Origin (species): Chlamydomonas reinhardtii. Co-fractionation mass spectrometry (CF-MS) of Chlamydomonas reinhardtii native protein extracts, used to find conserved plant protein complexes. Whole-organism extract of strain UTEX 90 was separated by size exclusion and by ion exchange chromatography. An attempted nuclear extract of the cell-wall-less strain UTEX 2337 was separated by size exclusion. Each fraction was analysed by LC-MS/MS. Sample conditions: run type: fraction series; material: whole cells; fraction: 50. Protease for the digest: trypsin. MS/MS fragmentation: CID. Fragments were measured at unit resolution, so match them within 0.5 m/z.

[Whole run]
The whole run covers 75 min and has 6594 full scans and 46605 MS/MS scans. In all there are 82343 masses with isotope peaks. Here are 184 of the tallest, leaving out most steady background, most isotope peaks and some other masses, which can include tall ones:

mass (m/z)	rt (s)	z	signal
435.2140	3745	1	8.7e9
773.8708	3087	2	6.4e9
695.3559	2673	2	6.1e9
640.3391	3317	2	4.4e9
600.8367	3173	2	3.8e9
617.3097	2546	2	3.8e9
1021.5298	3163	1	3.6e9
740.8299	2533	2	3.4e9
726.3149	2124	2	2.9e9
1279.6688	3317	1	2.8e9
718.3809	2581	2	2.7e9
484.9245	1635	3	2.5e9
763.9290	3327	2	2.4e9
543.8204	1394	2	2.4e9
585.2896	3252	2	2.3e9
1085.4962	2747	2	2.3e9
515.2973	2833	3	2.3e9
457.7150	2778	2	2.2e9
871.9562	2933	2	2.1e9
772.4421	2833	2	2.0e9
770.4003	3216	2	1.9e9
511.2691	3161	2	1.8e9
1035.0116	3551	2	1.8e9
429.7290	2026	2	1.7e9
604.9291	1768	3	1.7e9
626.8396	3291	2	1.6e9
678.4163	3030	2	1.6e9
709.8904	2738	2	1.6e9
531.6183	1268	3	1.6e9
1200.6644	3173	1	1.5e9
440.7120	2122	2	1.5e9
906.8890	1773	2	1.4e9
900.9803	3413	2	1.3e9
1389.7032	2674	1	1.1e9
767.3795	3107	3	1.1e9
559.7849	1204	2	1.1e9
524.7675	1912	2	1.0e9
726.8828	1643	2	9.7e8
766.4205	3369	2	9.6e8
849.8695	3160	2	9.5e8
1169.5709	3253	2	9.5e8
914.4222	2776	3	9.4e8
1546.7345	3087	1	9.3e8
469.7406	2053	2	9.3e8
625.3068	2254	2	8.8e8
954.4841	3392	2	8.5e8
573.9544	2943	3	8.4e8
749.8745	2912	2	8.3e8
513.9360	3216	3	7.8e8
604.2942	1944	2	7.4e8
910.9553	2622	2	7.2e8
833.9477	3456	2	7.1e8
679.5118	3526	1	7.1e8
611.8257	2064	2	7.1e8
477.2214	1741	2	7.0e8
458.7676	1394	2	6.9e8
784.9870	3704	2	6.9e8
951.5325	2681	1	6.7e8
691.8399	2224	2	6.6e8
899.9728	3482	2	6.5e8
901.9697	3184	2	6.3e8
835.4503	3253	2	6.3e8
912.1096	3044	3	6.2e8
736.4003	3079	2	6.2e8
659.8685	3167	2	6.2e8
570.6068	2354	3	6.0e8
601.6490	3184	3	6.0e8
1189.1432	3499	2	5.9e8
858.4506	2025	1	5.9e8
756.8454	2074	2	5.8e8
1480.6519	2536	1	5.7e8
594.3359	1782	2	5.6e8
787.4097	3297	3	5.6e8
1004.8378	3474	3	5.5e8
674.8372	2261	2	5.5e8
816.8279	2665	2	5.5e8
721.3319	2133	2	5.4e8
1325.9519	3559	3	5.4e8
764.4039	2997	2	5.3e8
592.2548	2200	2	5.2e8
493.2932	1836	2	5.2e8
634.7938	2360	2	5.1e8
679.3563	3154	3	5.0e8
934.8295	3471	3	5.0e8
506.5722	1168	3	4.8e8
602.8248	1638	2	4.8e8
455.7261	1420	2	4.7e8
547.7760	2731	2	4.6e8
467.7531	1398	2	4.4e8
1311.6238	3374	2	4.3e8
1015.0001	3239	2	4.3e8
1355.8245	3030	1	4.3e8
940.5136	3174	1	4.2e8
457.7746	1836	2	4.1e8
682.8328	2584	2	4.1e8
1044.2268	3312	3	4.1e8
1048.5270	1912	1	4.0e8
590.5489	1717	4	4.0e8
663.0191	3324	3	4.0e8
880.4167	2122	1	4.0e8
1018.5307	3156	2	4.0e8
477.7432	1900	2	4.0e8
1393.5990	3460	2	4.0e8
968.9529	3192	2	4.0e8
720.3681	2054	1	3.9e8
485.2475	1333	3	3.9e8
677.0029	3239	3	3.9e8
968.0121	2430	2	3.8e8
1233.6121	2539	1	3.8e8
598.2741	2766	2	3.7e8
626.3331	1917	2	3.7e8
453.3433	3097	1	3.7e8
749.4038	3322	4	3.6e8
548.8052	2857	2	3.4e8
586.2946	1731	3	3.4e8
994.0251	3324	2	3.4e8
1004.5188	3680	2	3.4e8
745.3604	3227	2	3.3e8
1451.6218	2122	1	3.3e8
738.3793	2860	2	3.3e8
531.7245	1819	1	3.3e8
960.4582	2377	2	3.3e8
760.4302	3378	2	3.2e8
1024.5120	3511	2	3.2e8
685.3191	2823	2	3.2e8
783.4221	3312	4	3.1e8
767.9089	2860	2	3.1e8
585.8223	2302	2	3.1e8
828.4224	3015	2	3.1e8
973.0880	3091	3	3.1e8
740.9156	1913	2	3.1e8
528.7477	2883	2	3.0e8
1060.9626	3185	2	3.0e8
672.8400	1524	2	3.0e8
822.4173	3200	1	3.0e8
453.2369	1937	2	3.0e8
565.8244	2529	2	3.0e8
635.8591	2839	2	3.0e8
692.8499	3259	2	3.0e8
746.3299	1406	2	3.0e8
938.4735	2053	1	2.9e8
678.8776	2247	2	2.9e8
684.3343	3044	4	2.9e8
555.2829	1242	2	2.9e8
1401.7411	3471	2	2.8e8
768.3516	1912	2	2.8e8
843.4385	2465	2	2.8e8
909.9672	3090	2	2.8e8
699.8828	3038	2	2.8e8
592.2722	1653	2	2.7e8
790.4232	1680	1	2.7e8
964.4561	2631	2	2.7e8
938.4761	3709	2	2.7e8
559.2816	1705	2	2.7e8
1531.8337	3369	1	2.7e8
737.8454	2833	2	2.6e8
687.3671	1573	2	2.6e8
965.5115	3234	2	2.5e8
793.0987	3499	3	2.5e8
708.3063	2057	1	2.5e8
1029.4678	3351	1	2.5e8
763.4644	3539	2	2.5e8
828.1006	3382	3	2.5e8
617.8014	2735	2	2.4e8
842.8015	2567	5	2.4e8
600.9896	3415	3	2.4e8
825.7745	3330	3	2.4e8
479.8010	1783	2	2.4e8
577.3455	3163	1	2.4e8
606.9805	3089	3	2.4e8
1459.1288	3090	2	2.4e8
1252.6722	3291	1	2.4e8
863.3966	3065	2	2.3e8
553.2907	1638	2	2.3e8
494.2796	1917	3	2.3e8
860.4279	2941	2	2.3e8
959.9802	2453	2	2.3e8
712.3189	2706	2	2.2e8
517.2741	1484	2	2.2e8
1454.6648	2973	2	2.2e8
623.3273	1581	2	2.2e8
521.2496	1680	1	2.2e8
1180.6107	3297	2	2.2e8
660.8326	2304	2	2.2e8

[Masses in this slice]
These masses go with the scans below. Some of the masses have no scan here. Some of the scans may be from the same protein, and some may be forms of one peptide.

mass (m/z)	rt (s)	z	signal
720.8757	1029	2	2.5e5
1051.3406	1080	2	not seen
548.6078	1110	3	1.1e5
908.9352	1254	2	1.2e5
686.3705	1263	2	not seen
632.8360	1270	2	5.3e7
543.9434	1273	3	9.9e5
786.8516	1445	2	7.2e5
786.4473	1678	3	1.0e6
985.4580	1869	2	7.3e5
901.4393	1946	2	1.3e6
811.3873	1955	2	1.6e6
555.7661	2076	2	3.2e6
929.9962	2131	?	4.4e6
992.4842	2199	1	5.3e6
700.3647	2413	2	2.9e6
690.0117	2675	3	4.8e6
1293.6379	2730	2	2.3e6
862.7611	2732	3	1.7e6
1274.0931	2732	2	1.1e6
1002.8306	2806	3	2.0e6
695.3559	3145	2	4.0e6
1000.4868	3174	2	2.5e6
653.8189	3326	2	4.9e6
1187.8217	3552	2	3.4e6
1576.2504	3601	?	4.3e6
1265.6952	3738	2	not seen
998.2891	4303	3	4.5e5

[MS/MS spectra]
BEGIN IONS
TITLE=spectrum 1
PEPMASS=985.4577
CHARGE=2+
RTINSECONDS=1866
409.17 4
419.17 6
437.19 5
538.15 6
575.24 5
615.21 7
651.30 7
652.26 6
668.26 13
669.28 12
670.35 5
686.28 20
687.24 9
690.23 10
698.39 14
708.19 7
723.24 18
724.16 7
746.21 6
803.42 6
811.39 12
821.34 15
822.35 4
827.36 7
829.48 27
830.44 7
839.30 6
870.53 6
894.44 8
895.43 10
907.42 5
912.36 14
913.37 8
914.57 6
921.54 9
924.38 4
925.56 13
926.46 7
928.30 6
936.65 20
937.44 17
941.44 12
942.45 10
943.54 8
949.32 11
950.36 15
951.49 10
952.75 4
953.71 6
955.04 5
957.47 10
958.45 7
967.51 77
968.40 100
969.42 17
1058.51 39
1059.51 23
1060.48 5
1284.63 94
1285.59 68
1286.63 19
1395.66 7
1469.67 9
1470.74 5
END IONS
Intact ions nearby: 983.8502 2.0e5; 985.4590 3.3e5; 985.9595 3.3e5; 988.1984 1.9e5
Interpreted peaks: {"y5": 575.24, "y7": 803.42, "y10": 1058.51, "y12": 1284.63, "y14": 1469.67, "y16²⁺": 821.34, "b7": 686.28, "b9": 912.36, "b7-H2O": 668.26, "b9-H2O": 894.44, "b9-NH3": 895.43, "b7 isotope": 687.24, "b9 isotope": 913.37, "y10 isotope": 1059.51, "y12 isotope": 1285.59, "y14 isotope": 1470.74}
Assignment: VNDATGQPEPGTEVDVDAR (high, 90%)
Protein: Uncharacterized protein (CHLRE_16g688302v5, A8JAH7)

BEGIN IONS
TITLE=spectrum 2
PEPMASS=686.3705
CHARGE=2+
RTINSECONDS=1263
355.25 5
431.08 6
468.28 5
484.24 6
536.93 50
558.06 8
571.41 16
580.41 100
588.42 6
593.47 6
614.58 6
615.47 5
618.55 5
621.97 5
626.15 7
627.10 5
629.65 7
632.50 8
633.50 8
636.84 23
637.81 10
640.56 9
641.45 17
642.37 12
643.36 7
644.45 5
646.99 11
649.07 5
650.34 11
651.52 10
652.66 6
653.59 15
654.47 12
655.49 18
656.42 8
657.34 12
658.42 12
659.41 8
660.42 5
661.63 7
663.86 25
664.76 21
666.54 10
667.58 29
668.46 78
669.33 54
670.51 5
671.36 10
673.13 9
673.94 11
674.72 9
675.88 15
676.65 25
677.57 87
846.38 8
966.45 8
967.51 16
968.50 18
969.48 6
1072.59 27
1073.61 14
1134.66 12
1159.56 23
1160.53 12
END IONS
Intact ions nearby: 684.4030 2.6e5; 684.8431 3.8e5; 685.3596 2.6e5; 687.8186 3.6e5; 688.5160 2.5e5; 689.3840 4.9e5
Interpreted peaks: {"y5": 588.42, "y7": 846.38, "y9": 1072.59, "y9²⁺": 536.93, "y10": 1159.56, "y10²⁺": 580.41, "y11²⁺": 636.84, "b6": 655.49, "b9-H2O": 966.45, "y5-NH3 or y10-H2O²⁺": 571.41, "precursor-H2O²⁺": 677.57, "b6 isotope": 656.42, "y9 isotope": 1073.61, "y10 isotope": 1160.53}
Assignment: VLSPEEEEAIKK (very high, 99%)
Protein: Elongation factor EF-3 (CHLRE_14g615950v5, A0A2K3CXL2)

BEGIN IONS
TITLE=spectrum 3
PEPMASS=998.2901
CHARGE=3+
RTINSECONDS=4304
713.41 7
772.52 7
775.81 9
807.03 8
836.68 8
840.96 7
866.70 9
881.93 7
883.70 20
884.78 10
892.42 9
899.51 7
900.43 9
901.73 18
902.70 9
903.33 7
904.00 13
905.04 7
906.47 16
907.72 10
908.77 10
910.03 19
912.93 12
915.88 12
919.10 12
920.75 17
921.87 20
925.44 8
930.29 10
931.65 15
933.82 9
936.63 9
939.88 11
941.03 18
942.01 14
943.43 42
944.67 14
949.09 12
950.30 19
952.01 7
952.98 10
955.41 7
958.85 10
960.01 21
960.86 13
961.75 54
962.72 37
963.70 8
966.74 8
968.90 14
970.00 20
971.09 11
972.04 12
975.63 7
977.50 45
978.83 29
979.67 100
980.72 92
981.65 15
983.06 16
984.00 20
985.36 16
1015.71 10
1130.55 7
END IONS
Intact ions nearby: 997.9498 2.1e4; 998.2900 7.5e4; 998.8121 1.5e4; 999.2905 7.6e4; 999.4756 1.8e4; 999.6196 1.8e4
Interpreted peaks: -
Assignment: unidentified

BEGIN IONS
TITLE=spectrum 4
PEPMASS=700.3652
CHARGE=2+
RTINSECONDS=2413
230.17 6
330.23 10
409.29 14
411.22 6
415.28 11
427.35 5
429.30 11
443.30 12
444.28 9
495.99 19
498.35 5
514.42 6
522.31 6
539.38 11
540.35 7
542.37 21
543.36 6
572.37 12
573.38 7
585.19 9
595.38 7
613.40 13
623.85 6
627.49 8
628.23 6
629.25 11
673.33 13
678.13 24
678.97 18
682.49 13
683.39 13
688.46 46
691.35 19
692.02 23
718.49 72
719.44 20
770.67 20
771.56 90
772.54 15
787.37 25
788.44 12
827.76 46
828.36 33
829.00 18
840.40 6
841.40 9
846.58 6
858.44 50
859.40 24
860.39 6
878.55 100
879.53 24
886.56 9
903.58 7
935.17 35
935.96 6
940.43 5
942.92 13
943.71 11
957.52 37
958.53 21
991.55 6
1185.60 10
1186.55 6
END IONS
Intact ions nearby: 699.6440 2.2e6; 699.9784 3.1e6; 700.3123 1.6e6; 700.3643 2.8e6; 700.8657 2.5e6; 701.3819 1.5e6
Interpreted peaks: {"y3": 409.29, "y4": 572.37, "y5": 673.33, "y6": 787.37, "y7": 858.44, "y8": 957.52, "y10": 1185.60, "b3": 330.23, "b4": 443.30, "b5": 542.37, "b6": 613.40, "b8": 828.36, "b9": 991.55, "y7-H2O": 840.40, "y7-NH3": 841.40, "y8-NH3": 940.43, "b6-H2O": 595.38, "a4": 415.28, "a5": 514.42, "precursor-H2O²⁺": 691.35, "b5 isotope": 543.36, "y6 isotope": 788.44, "y7 isotope": 859.40, "y8 isotope": 958.53, "y10 isotope": 1186.55}
Assignment: ITDIVANTYYAR (very high, 99%)
Protein: Uncharacterized protein (CHLRE_16g688302v5, A8JAH7)

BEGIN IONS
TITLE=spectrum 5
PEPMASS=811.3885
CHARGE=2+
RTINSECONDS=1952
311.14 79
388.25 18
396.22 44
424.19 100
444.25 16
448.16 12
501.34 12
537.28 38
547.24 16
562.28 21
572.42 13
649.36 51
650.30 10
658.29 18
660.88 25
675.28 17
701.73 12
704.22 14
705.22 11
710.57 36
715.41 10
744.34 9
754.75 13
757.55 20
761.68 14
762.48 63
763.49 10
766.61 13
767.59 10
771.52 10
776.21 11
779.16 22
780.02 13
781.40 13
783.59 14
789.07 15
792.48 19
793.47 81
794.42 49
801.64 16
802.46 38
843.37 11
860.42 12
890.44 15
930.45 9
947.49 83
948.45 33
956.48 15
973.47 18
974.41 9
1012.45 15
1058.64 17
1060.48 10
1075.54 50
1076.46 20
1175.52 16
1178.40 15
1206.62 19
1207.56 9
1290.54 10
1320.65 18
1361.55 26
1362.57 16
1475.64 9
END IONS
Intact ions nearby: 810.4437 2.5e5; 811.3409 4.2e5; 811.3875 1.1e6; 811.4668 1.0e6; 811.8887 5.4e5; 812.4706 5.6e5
Interpreted peaks: {"y4": 448.16, "y5": 562.28, "y6": 649.36, "y7": 762.48, "y8": 890.44, "y9": 947.49, "y10": 1075.54, "y11": 1206.62, "y12": 1320.65, "y12²⁺": 660.88, "y13²⁺": 710.57, "b5": 547.24, "b6": 675.28, "b8": 860.42, "b9": 973.47, "b10": 1060.48, "b14": 1475.64, "y9-NH3": 930.45, "b6-NH3": 658.29, "b7-NH3": 715.41, "b8-NH3": 843.37, "b9-NH3": 956.48, "a4": 388.25, "precursor-H2O²⁺": 802.46, "y6 isotope": 650.30, "y7 isotope": 763.49, "y9 isotope": 948.45, "b9 isotope": 974.41, "y10 isotope": 1076.46, "y11 isotope": 1207.56}
Assignment: AMVNMQGQLSNTEAK (very high, 99%)
Protein: Uncharacterized protein (CHLRE_06g259100v5, A0A2K3DMK6)

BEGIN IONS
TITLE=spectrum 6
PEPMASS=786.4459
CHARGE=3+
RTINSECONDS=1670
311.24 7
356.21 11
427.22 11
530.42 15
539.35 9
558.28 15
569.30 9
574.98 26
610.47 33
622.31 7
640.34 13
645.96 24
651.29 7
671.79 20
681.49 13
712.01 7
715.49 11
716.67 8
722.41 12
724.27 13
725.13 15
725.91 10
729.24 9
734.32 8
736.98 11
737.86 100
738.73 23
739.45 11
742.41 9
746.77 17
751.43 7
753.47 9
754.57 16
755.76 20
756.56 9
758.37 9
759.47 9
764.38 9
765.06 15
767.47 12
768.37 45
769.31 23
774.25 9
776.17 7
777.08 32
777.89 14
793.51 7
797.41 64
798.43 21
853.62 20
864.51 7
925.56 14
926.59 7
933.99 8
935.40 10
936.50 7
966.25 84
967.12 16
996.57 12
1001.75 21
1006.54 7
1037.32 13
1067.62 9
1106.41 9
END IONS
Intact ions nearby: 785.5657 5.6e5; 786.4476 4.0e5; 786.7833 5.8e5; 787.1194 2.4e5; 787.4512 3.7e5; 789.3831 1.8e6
Interpreted peaks: {"y6": 558.28, "y9": 797.41, "y10": 925.56, "y11": 996.57, "y12": 1067.62, "y18²⁺": 755.76, "y20²⁺": 853.62, "y22²⁺": 966.25, "y23²⁺": 1001.75, "y24²⁺": 1037.32, "b5": 356.21, "b6": 427.22, "b12": 1006.54, "b13²⁺": 539.35, "b14²⁺": 574.98, "b15²⁺": 610.47, "b16²⁺": 645.96, "b17²⁺": 681.49, "b27²⁺": 1106.41, "b27³⁺": 737.86, "y9 isotope": 798.43, "y10 isotope": 926.59}
Assignment: AAAAAAPKPVASAAAAAAKPAAPSGGIK (very high, 99%)
Protein: Elongation factor EF-3 (CHLRE_14g615950v5, A0A2K3CXL2)

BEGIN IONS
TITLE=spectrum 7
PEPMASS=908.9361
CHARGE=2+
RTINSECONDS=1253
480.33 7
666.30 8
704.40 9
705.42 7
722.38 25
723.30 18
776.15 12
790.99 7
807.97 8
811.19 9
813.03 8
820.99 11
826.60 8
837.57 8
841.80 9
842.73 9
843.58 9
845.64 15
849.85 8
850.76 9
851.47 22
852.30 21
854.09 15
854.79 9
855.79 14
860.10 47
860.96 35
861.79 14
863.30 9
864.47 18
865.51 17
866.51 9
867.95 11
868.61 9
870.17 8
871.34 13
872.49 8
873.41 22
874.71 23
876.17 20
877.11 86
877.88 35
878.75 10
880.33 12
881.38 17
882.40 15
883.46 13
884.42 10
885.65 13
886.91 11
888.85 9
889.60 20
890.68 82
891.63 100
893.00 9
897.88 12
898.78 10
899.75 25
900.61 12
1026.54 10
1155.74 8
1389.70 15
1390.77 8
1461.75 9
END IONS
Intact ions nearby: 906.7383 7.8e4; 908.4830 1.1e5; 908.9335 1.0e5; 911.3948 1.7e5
Interpreted peaks: {"y9": 1026.54, "y10": 1155.74, "y12": 1389.70, "y15-H2O²⁺": 807.97, "y12 isotope": 1390.77}
Assignment: SPTAASM(ox)ESYTLEGTKK (high, 90%)
Protein: Uncharacterized protein (CHLRE_01g051500v5, A8HNG8)

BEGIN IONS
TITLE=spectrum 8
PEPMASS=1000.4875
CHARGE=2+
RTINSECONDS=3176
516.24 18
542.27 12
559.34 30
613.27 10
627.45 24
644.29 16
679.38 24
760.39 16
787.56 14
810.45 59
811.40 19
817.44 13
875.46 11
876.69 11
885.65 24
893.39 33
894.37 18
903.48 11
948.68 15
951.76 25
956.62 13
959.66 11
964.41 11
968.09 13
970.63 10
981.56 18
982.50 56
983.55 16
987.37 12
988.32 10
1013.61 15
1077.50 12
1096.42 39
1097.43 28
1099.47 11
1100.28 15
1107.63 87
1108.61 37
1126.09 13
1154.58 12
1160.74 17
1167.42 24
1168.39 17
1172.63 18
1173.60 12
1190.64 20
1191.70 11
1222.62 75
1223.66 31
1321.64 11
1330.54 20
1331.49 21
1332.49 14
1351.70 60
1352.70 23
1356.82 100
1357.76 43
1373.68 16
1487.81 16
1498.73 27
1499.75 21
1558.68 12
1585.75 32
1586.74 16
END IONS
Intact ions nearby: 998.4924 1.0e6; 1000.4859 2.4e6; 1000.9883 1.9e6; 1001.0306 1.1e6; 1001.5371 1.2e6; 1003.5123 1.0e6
Interpreted peaks: {"y4": 516.24, "y5": 679.38, "y6": 810.45, "y9": 1107.63, "y10": 1222.62, "y11": 1351.70, "y12": 1498.73, "y13": 1585.75, "y15²⁺": 885.65, "b8": 893.39, "b11": 1190.64, "b12": 1321.64, "b7-H2O": 760.39, "b8-H2O": 875.46, "b11-H2O": 1172.63, "y6 isotope": 811.40, "b8 isotope": 894.37, "y9 isotope": 1108.61, "b11-H2O isotope": 1173.60, "b11 isotope": 1191.70, "y10 isotope": 1223.66, "y11 isotope": 1352.70, "y12 isotope": 1499.75, "y13 isotope": 1586.74}
Assignment: ETLASFEDPTVMYQLQK (very high, 99%)
Protein: Uncharacterized protein (CHLRE_16g688302v5, A8JAH7)

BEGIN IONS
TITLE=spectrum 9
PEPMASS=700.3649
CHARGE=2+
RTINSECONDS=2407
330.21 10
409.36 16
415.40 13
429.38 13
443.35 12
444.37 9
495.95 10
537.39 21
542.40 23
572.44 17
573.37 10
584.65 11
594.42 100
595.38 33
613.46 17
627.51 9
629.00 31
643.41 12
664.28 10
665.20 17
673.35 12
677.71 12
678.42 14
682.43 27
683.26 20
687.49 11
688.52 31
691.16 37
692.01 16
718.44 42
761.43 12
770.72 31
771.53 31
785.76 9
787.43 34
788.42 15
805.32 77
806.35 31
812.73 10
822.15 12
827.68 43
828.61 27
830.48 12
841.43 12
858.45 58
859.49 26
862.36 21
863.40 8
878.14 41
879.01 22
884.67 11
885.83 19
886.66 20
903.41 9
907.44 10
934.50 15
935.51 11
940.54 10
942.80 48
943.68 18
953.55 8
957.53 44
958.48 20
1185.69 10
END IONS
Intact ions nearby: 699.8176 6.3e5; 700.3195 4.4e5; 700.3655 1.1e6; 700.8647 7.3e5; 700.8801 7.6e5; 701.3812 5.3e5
Same precursor as scan 4 and at about the same time. Shared peaks include scan 4's b6, y3, y4, y5, y6, y7, y8 and y10.
Interpreted peaks: {"y3": 409.36, "y4": 572.44, "y5": 673.35, "y6": 787.43, "y7": 858.45, "y8": 957.53, "y10": 1185.69, "b3": 330.21, "b4": 443.35, "b5": 542.40, "b6": 613.46, "y7-NH3": 841.43, "y8-NH3": 940.54, "a4": 415.40, "precursor-H2O²⁺": 691.16, "y6 isotope": 788.42, "y7 isotope": 859.49, "y8 isotope": 958.48}
Assignment: ITDIVANTYYAR (very high, 99%)
Protein: Uncharacterized protein (CHLRE_16g688302v5, A8JAH7)

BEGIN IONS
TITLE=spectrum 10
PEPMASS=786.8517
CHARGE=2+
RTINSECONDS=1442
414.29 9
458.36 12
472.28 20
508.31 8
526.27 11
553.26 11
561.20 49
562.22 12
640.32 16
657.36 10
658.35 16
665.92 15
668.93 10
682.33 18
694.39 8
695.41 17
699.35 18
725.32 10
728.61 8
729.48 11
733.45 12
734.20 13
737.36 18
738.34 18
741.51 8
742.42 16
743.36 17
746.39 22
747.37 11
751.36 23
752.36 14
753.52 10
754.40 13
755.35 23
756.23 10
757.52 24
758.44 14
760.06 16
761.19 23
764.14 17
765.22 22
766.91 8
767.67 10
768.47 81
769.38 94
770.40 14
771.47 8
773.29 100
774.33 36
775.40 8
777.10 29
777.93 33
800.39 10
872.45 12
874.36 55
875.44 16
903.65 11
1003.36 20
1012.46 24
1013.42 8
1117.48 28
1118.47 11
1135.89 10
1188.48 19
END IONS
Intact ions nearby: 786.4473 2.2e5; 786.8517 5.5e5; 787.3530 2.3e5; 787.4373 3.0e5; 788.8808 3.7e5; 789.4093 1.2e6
Interpreted peaks: {"y4": 561.20, "y6": 773.29, "y7": 874.36, "y8": 1003.36, "y9": 1117.48, "y10": 1188.48, "y12²⁺": 665.92, "b7": 699.35, "b8": 800.39, "b10": 1012.46, "y6-H2O": 755.35, "b6-NH3": 553.26, "b7-NH3": 682.33, "precursor-H2O²⁺": 777.93, "y4 isotope": 562.22, "y6-H2O isotope": 756.23, "y6 isotope": 774.33, "y7 isotope": 875.44, "b10 isotope": 1013.42, "y9 isotope": 1118.47}
Assignment: LEAAANETPDPEC(cam)R (very high, 99%)
Protein: Elongation factor EF-3 (CHLRE_14g615950v5, A0A2K3CXL2)

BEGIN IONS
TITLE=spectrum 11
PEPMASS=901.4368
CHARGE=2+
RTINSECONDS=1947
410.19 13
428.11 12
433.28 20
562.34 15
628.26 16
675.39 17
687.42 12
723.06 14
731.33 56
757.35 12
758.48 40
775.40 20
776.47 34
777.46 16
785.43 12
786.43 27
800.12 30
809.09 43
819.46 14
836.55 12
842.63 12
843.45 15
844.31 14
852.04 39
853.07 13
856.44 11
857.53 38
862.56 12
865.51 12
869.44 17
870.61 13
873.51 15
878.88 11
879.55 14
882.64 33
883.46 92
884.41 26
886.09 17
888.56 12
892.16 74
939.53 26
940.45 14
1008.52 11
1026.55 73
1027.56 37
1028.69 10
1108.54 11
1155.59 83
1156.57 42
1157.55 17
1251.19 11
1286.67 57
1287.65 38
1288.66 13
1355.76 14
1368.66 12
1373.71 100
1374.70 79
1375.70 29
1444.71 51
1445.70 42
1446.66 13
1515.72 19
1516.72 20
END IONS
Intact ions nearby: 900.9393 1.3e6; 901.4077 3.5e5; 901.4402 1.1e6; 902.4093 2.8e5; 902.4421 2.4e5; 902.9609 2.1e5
Interpreted peaks: {"y4": 433.28, "y5": 562.34, "y6": 675.39, "y7": 776.47, "y8": 939.53, "y9": 1026.55, "y10": 1155.59, "y11": 1286.67, "y12": 1373.71, "y12²⁺": 687.42, "y13": 1444.71, "y13²⁺": 723.06, "y14": 1515.72, "y15²⁺": 809.09, "y16²⁺": 857.53, "b5": 428.11, "b8": 775.40, "b13": 1368.66, "y9-H2O": 1008.52, "b5-H2O": 410.19, "b7-H2O": 628.26, "b8-H2O": 757.35, "b11-H2O": 1108.54, "y14²⁺ or y7-H2O": 758.48, "precursor-H2O²⁺": 892.16, "y7 isotope": 777.46, "y8 isotope": 940.45, "y9 isotope": 1027.56, "y10 isotope": 1156.57, "y11 isotope": 1287.65, "y12 isotope": 1374.70, "y13 isotope": 1445.70, "y14 isotope": 1516.72}
Assignment: SPTAASMESYTLEGTKK via the M+1 peak (very high, 99%)
Protein: Uncharacterized protein (CHLRE_01g051500v5, A8HNG8)

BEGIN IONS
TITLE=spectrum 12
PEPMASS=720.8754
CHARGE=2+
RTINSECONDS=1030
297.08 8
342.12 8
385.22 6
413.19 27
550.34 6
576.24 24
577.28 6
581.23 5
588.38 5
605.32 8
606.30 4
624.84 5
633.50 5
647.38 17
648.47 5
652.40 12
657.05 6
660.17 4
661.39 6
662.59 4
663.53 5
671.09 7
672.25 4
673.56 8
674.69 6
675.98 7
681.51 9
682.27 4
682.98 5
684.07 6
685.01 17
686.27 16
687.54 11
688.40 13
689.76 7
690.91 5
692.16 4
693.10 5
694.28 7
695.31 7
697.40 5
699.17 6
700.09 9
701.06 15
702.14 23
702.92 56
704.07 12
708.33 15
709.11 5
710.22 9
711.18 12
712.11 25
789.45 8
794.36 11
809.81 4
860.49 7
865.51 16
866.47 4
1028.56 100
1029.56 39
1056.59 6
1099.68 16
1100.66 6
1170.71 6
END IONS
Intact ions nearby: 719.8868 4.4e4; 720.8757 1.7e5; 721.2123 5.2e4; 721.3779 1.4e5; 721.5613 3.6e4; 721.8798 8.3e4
Interpreted peaks: {"y6": 576.24, "y7": 647.38, "y9": 789.45, "y10": 860.49, "y12": 1028.56, "y13": 1099.68, "y13²⁺": 550.34, "y14": 1170.71, "y16²⁺": 657.05, "b5": 342.12, "b6": 413.19, "b8": 581.23, "b9": 652.40, "b11": 794.36, "b12": 865.51, "a6": 385.22, "precursor-H2O²⁺": 712.11, "y6 isotope": 577.28, "y7 isotope": 648.47, "b12 isotope": 866.47, "y12 isotope": 1029.56, "y13 isotope": 1100.66}
Assignment: GAAAAAPAAAAAPASSSK (very high, 99%)
Protein: Transcription factor 25 (CHLRE_11g467639v5, A0A2K3D7J0)

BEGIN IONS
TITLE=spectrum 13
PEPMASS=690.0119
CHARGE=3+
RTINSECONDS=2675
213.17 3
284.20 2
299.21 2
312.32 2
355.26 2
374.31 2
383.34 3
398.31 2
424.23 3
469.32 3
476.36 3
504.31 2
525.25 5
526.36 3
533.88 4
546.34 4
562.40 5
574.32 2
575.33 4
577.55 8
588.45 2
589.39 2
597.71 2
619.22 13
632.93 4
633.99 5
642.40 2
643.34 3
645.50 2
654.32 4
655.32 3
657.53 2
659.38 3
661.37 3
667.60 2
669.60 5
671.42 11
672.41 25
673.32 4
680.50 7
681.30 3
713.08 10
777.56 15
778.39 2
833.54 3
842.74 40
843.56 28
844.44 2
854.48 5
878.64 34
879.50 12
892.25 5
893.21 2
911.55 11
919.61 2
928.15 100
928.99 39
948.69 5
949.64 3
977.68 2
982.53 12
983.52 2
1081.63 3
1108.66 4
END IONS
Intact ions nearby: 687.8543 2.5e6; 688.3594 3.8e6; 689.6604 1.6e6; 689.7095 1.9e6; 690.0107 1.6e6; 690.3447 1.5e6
Interpreted peaks: {"y5": 575.33, "y9²⁺": 533.88, "y11²⁺": 633.99, "y12²⁺": 669.60, "y13²⁺": 713.08, "y14²⁺": 777.56, "y15²⁺": 842.74, "y16²⁺": 878.64, "y17²⁺": 928.15, "y17³⁺": 619.22, "y18²⁺": 977.68, "b2": 213.17, "b3": 312.32, "b4": 383.34, "b6": 643.34, "b17²⁺": 911.55, "a3": 284.20}
Assignment: LVVAMESALSDGRYEEAAR via the M+1 peak (very high, 99%)
Protein: Uncharacterized protein (CHLRE_16g688302v5, A8JAH7)

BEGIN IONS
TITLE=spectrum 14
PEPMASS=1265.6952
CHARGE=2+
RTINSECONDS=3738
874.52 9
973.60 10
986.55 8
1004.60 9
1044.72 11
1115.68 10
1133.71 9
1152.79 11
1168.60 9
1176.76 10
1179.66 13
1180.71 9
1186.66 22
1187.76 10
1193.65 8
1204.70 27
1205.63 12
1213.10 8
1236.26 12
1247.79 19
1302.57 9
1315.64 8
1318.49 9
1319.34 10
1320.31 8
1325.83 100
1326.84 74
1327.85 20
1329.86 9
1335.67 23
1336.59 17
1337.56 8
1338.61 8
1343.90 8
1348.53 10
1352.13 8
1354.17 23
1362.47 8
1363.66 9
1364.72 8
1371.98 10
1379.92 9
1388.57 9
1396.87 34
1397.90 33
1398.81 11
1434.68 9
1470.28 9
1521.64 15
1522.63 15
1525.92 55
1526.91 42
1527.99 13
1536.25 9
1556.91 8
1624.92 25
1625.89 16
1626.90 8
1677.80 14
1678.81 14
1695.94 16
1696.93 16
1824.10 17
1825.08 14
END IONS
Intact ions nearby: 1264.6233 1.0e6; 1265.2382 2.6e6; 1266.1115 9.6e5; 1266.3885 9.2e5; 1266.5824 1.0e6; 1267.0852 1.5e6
Interpreted peaks: {"y7": 874.52, "y8": 973.60, "y9": 1044.72, "y12": 1325.83, "y13": 1396.87, "y14": 1525.92, "y15": 1624.92, "y16": 1695.94, "y17": 1824.10, "b10": 1004.60, "b11": 1133.71, "b12": 1204.70, "b16": 1556.91, "b10-H2O": 986.55, "b11-H2O": 1115.68, "b12-H2O": 1186.66, "b12-H2O isotope": 1187.76, "b12 isotope": 1205.63, "y12 isotope": 1326.84, "y13 isotope": 1397.90, "y14 isotope": 1526.91, "y15 isotope": 1625.89, "y16 isotope": 1696.93, "y17 isotope": 1825.08}
Assignment: LSGTTFVQAVEAPALAVMC(cam)PLLIK via the M+1 peak (high, 90%)
Protein: Elongation factor EF-3 (CHLRE_14g615950v5, A0A2K3CXL2)

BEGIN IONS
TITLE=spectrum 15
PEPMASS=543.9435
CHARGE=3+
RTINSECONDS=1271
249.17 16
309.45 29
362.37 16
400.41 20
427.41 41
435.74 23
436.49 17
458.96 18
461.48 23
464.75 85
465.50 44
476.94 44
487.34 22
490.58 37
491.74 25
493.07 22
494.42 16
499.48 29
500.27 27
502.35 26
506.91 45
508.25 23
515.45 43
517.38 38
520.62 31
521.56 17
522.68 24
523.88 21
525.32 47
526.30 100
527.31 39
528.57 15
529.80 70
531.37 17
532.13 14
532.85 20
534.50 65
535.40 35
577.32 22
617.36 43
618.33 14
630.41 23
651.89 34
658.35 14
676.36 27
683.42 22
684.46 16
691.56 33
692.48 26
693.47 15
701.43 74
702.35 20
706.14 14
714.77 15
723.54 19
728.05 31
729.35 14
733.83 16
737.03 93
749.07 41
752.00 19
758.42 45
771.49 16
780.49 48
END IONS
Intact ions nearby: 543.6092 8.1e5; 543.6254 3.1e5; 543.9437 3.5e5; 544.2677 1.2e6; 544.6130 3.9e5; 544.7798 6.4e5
Interpreted peaks: {"y5": 517.38, "y6": 630.41, "y7": 701.43, "y8": 758.42, "y11²⁺": 515.45, "y14²⁺": 691.56, "y15²⁺": 749.07, "b8²⁺": 435.74, "b14²⁺": 706.14, "y7 isotope": 702.35}
Assignment: MDSKHEAAGALVEAAK via the M+2 peak (very high, 99%)
Protein: Uncharacterized protein (CHLRE_02g099150v5, A8I1Y7)

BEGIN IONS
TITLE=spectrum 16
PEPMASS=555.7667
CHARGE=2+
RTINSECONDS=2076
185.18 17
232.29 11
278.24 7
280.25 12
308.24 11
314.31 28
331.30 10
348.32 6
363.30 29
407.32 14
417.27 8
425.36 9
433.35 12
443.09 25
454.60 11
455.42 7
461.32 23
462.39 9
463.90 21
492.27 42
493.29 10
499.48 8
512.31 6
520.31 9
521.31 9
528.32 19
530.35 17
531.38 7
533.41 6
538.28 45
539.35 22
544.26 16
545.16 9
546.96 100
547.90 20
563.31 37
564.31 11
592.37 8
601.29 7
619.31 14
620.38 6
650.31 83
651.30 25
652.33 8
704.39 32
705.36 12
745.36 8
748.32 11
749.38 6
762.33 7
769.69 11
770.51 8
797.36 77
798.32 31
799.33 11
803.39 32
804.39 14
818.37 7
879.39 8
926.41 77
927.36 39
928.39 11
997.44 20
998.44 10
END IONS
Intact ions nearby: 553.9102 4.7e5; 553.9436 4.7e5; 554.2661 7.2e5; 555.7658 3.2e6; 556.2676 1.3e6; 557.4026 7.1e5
Interpreted peaks: {"y2": 232.29, "y3": 363.30, "y4": 492.27, "y5": 563.31, "y6": 650.31, "y7": 797.36, "y8": 926.41, "y8²⁺": 463.90, "y9": 997.44, "y9²⁺": 499.48, "b2": 185.18, "b3": 314.31, "b4": 461.32, "b6": 619.31, "b7": 748.32, "b8": 879.39, "b5-H2O": 530.35, "b6-H2O": 601.29, "a4": 433.35, "a5": 520.31, "precursor-H2O²⁺": 546.96, "b4 isotope": 462.39, "y4 isotope": 493.29, "b5-H2O isotope": 531.38, "y5 isotope": 564.31, "b6 isotope": 620.38, "y6 isotope": 651.30, "b7 isotope": 749.38, "y7 isotope": 798.32, "y8 isotope": 927.36, "y9 isotope": 998.44}
Assignment: IAEFSAEMGR (very high, 99%)
Protein: Uncharacterized protein (CHLRE_02g099150v5, A8I1Y7)

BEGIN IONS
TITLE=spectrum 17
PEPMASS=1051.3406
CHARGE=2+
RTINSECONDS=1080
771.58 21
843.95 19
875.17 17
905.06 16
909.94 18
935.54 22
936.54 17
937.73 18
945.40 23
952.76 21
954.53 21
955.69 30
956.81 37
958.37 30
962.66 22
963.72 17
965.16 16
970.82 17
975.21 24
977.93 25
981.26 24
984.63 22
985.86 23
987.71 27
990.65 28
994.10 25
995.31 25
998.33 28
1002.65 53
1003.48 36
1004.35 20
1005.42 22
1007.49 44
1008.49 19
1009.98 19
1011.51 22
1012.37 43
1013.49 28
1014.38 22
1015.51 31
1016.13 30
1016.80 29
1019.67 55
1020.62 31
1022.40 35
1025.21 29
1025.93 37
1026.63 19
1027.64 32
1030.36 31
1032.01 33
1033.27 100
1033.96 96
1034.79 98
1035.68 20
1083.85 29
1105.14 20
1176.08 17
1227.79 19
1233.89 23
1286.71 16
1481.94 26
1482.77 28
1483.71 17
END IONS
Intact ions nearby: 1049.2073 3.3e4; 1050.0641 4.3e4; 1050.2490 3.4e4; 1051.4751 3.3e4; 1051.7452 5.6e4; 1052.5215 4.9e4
Interpreted peaks: -
Assignment: unknown

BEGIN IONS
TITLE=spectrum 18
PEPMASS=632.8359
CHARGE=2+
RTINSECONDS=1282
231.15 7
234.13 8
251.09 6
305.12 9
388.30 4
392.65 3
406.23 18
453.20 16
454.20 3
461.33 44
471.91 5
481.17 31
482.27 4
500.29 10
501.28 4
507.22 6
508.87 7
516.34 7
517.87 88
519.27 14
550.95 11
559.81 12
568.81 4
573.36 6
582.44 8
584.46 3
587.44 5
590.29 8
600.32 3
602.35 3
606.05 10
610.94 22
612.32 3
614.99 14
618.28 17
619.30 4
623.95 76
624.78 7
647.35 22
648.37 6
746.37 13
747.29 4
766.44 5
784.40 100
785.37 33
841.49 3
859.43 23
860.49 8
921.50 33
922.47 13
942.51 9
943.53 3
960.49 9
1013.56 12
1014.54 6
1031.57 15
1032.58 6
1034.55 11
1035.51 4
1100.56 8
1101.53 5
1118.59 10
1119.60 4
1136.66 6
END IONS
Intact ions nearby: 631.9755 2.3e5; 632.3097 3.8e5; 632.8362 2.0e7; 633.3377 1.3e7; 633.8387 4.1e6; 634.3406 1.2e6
Interpreted peaks: -
Assignment: unassigned

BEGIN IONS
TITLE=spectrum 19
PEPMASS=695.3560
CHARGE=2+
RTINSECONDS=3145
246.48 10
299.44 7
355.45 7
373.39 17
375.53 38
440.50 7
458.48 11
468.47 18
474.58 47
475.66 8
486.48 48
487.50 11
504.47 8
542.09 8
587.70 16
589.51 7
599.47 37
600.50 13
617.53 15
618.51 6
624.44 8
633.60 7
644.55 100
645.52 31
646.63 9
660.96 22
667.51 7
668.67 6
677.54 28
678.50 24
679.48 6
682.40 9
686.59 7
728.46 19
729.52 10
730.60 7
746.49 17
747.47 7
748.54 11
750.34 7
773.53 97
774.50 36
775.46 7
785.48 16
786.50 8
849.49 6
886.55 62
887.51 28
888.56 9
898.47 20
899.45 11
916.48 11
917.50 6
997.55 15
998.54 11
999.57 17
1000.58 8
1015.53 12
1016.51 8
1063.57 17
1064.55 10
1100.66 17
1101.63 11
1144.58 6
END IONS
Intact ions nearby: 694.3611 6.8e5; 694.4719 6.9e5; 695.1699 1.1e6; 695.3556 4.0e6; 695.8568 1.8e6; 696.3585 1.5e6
Interpreted peaks: {"y2": 246.48, "y3": 375.53, "y4": 474.58, "y5": 587.70, "y6": 644.55, "y7": 773.53, "y8": 886.55, "y9": 999.57, "y10": 1100.66, "b4": 504.47, "b5": 617.53, "b6": 746.49, "b8": 916.48, "b9": 1015.53, "b10": 1144.58, "b3-H2O": 373.39, "b4-H2O": 486.48, "b5-H2O": 599.47, "b6-H2O": 728.46, "b7-H2O": 785.48, "b8-H2O": 898.47, "b9-H2O": 997.55, "a5": 589.51, "precursor-H2O²⁺": 686.59, "y4 isotope": 475.66, "b4-H2O isotope": 487.50, "b5-H2O isotope": 600.50, "b5 isotope": 618.51, "y6 isotope": 645.52, "b6-H2O isotope": 729.52, "b6 isotope": 747.47, "y7 isotope": 774.50, "b7-H2O isotope": 786.50, "y8 isotope": 887.51, "b8-H2O isotope": 899.45, "b8 isotope": 917.50, "b9-H2O isotope": 998.54, "y9 isotope": 1000.58, "b9 isotope": 1016.51, "y10 isotope": 1101.63}
Assignment: EC(cam)TLLEGLVEAR (very high, 99%)
Protein: Uncharacterized protein (CHLRE_02g099150v5, A8I1Y7)

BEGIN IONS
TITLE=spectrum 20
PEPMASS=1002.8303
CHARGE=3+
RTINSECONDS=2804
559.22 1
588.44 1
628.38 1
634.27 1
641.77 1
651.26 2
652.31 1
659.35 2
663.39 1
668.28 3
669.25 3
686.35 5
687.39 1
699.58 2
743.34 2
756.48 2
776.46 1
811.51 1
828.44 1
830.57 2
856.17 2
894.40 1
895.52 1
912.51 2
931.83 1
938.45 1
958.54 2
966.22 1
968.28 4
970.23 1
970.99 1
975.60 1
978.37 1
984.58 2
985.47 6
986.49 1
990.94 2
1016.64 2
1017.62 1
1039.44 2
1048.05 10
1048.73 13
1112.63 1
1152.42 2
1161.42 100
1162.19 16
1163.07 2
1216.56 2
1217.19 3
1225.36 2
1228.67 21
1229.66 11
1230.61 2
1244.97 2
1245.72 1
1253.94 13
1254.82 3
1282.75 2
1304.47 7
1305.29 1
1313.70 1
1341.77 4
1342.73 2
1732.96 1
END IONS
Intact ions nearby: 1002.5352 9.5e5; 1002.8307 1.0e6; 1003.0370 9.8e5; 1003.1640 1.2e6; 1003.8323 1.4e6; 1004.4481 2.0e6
Interpreted peaks: {"y7": 756.48, "y12": 1282.75, "y20²⁺": 1048.05, "y24²⁺": 1253.94, "y25²⁺": 1304.47, "b7": 686.35, "b9": 912.51, "b7-H2O": 668.28, "b7-NH3": 669.25, "y22²⁺ or b23²⁺": 1161.42, "b7 isotope": 687.39}
Assignment: VNDATGQPEPGTEVDVDARPSDAINLAVR (high, 90%)
Protein: Uncharacterized protein (CHLRE_16g688302v5, A8JAH7)

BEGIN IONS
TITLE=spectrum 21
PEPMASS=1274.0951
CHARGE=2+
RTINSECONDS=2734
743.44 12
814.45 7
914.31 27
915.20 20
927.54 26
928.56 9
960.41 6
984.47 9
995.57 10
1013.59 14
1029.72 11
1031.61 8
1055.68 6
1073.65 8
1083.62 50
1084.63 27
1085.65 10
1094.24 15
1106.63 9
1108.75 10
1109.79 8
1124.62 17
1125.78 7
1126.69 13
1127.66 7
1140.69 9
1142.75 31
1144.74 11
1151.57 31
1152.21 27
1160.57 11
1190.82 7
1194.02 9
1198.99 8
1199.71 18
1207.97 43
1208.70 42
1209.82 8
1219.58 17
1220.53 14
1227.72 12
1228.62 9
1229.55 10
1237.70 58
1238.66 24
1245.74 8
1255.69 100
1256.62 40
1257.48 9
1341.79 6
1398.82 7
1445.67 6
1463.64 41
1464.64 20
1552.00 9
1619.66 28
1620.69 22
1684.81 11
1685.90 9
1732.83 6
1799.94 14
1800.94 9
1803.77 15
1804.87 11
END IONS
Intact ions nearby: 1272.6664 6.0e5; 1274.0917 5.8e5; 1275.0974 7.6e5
Interpreted peaks: {"y16": 1463.64, "y18": 1619.66, "y19": 1732.83, "y20": 1803.77, "b6": 743.44, "b7": 814.45, "b8": 927.54, "b9": 984.47, "b10": 1083.62, "b11": 1140.69, "b12": 1227.72, "b14": 1341.79, "b15": 1398.82, "b19": 1684.81, "b20": 1799.94, "b22²⁺": 1029.72, "b23²⁺": 1094.24, "b24²⁺": 1151.57, "b25²⁺": 1207.97, "y8-NH3": 960.41, "y16-H2O": 1445.67, "a10": 1055.68, "a12": 1199.71, "b8 isotope": 928.56, "b10 isotope": 1084.63, "b12 isotope": 1228.62, "y16 isotope": 1464.64, "y18 isotope": 1620.69, "b19 isotope": 1685.90, "b20 isotope": 1800.94, "y20 isotope": 1804.87}
Assignment: KKIEEDALGVGSGGGGGGDDEEEDLL via the M+1 peak (very high, 99%)
Protein: Uncharacterized protein (CHLRE_02g099150v5, A8I1Y7)

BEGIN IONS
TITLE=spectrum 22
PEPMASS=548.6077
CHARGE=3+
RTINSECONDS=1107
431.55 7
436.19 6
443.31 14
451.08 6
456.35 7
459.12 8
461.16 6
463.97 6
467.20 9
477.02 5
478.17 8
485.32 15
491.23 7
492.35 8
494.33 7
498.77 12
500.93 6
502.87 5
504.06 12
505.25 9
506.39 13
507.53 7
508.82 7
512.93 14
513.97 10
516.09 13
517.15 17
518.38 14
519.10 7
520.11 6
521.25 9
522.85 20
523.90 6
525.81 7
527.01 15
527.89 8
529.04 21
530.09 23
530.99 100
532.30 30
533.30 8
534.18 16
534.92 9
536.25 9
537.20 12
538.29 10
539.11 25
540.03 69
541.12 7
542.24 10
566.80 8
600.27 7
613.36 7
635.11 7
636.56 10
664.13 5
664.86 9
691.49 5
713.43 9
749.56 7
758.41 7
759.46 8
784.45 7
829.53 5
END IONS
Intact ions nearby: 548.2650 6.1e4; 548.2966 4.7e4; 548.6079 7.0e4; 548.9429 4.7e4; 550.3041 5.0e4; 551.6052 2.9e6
Interpreted peaks: {"y5": 517.15, "y8": 758.41, "y9": 829.53, "b4": 478.17}
Assignment: M(ox)DSKHEAAGALVEAAK (high, 90%)
Protein: Uncharacterized protein (CHLRE_02g099150v5, A8I1Y7)

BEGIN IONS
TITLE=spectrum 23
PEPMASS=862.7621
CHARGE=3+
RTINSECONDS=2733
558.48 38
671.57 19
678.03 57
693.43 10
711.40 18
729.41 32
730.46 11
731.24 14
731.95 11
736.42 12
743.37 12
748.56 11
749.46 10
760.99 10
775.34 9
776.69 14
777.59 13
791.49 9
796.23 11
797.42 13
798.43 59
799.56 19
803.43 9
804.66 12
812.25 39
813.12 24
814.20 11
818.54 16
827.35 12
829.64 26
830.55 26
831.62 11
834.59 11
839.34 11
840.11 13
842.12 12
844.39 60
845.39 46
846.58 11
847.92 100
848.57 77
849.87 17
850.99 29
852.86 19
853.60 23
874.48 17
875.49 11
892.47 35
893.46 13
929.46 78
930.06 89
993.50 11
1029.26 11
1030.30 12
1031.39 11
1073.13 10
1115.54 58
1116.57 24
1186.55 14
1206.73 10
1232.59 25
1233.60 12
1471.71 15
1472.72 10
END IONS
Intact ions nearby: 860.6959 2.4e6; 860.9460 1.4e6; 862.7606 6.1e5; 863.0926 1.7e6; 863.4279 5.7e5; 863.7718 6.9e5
Interpreted peaks: {"y7": 775.34, "y10": 1115.54, "y10²⁺": 558.48, "y11": 1186.55, "y13²⁺": 678.03, "y16²⁺": 847.92, "y17²⁺": 929.46, "y20²⁺": 1073.13, "b8": 729.41, "b9": 892.47, "b12": 1232.59, "b15": 1471.71, "b15²⁺": 736.42, "b17²⁺": 842.12, "b24²⁺": 1206.73, "b8-H2O": 711.40, "b9-H2O": 874.48, "b8 isotope": 730.46, "b9-H2O isotope": 875.49, "b9 isotope": 893.46, "y10 isotope": 1116.57, "b12 isotope": 1233.60, "b15 isotope": 1472.72}
Assignment: IADAASTVYPDQPAAPNETASEIVR (high, 90%)
Protein: Uncharacterized protein (CHLRE_16g688302v5, A8JAH7)

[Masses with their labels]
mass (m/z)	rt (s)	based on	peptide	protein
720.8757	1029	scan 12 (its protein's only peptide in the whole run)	GAAAAAPAAAAAPASSSK	Transcription factor 25 (A0A2K3D7J0) (rests on one peptide)
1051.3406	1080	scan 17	unknown	-
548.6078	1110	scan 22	M(ox)DSKHEAAGALVEAAK	Uncharacterized protein (A8I1Y7)
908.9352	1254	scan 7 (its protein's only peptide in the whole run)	SPTAASM(ox)ESYTLEGTKK	Uncharacterized protein (A8HNG8) (rests on one peptide)
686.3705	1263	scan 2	VLSPEEEEAIKK	Elongation factor EF-3 (A0A2K3CXL2)
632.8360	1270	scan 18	unknown	-
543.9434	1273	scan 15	MDSKHEAAGALVEAAK via the M+2 peak	Uncharacterized protein (A8I1Y7)
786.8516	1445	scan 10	LEAAANETPDPEC(cam)R	Elongation factor EF-3 (A0A2K3CXL2)
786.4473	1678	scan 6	AAAAAAPKPVASAAAAAAKPAAPSGGIK	Elongation factor EF-3 (A0A2K3CXL2)
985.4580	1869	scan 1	VNDATGQPEPGTEVDVDAR	Uncharacterized protein (A8JAH7)
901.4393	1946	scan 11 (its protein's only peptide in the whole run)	SPTAASMESYTLEGTKK via the M+1 peak	Uncharacterized protein (A8HNG8) (rests on one peptide)
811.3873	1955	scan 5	AMVNMQGQLSNTEAK	Uncharacterized protein (A0A2K3DMK6)
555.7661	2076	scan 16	IAEFSAEMGR	Uncharacterized protein (A8I1Y7)
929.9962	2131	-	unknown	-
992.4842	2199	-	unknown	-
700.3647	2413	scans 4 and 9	ITDIVANTYYAR	Uncharacterized protein (A8JAH7)
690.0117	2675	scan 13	LVVAMESALSDGRYEEAAR via the M+1 peak	Uncharacterized protein (A8JAH7)
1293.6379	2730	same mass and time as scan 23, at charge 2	IADAASTVYPDQPAAPNETASEIVR	Uncharacterized protein (A8JAH7)
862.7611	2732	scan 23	IADAASTVYPDQPAAPNETASEIVR	Uncharacterized protein (A8JAH7)
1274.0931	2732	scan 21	KKIEEDALGVGSGGGGGGDDEEEDLL via the M+1 peak	Uncharacterized protein (A8I1Y7)
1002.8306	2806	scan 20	VNDATGQPEPGTEVDVDARPSDAINLAVR	Uncharacterized protein (A8JAH7)
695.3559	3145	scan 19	EC(cam)TLLEGLVEAR	Uncharacterized protein (A8I1Y7)
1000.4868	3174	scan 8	ETLASFEDPTVMYQLQK	Uncharacterized protein (A8JAH7)
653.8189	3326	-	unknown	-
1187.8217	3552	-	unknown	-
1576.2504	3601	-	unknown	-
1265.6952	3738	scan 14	LSGTTFVQAVEAPALAVMC(cam)PLLIK via the M+1 peak	Elongation factor EF-3 (A0A2K3CXL2)
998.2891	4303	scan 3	unknown	-

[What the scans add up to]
- Scans 1, 4, 8, 9, 13, 20 and 23: 6 peptides of Uncharacterized protein (CHLRE_16g688302v5, A8JAH7). These scans cover residues 160-171, 177-205, 216-240, 244-260 and 291-309 of its 328 residues.
- Scans 2, 6, 10 and 14: 4 peptides of Elongation factor EF-3 (CHLRE_14g615950v5, A0A2K3CXL2). These scans cover residues 42-69, 309-332, 372-385 and 871-882 of its 1073 residues.
- Scans 15, 16, 19, 21 and 22: 4 peptides of Uncharacterized protein (CHLRE_02g099150v5, A8I1Y7). These scans cover residues 68-83, 160-169, 233-244 and 278-303 of its 303 residues.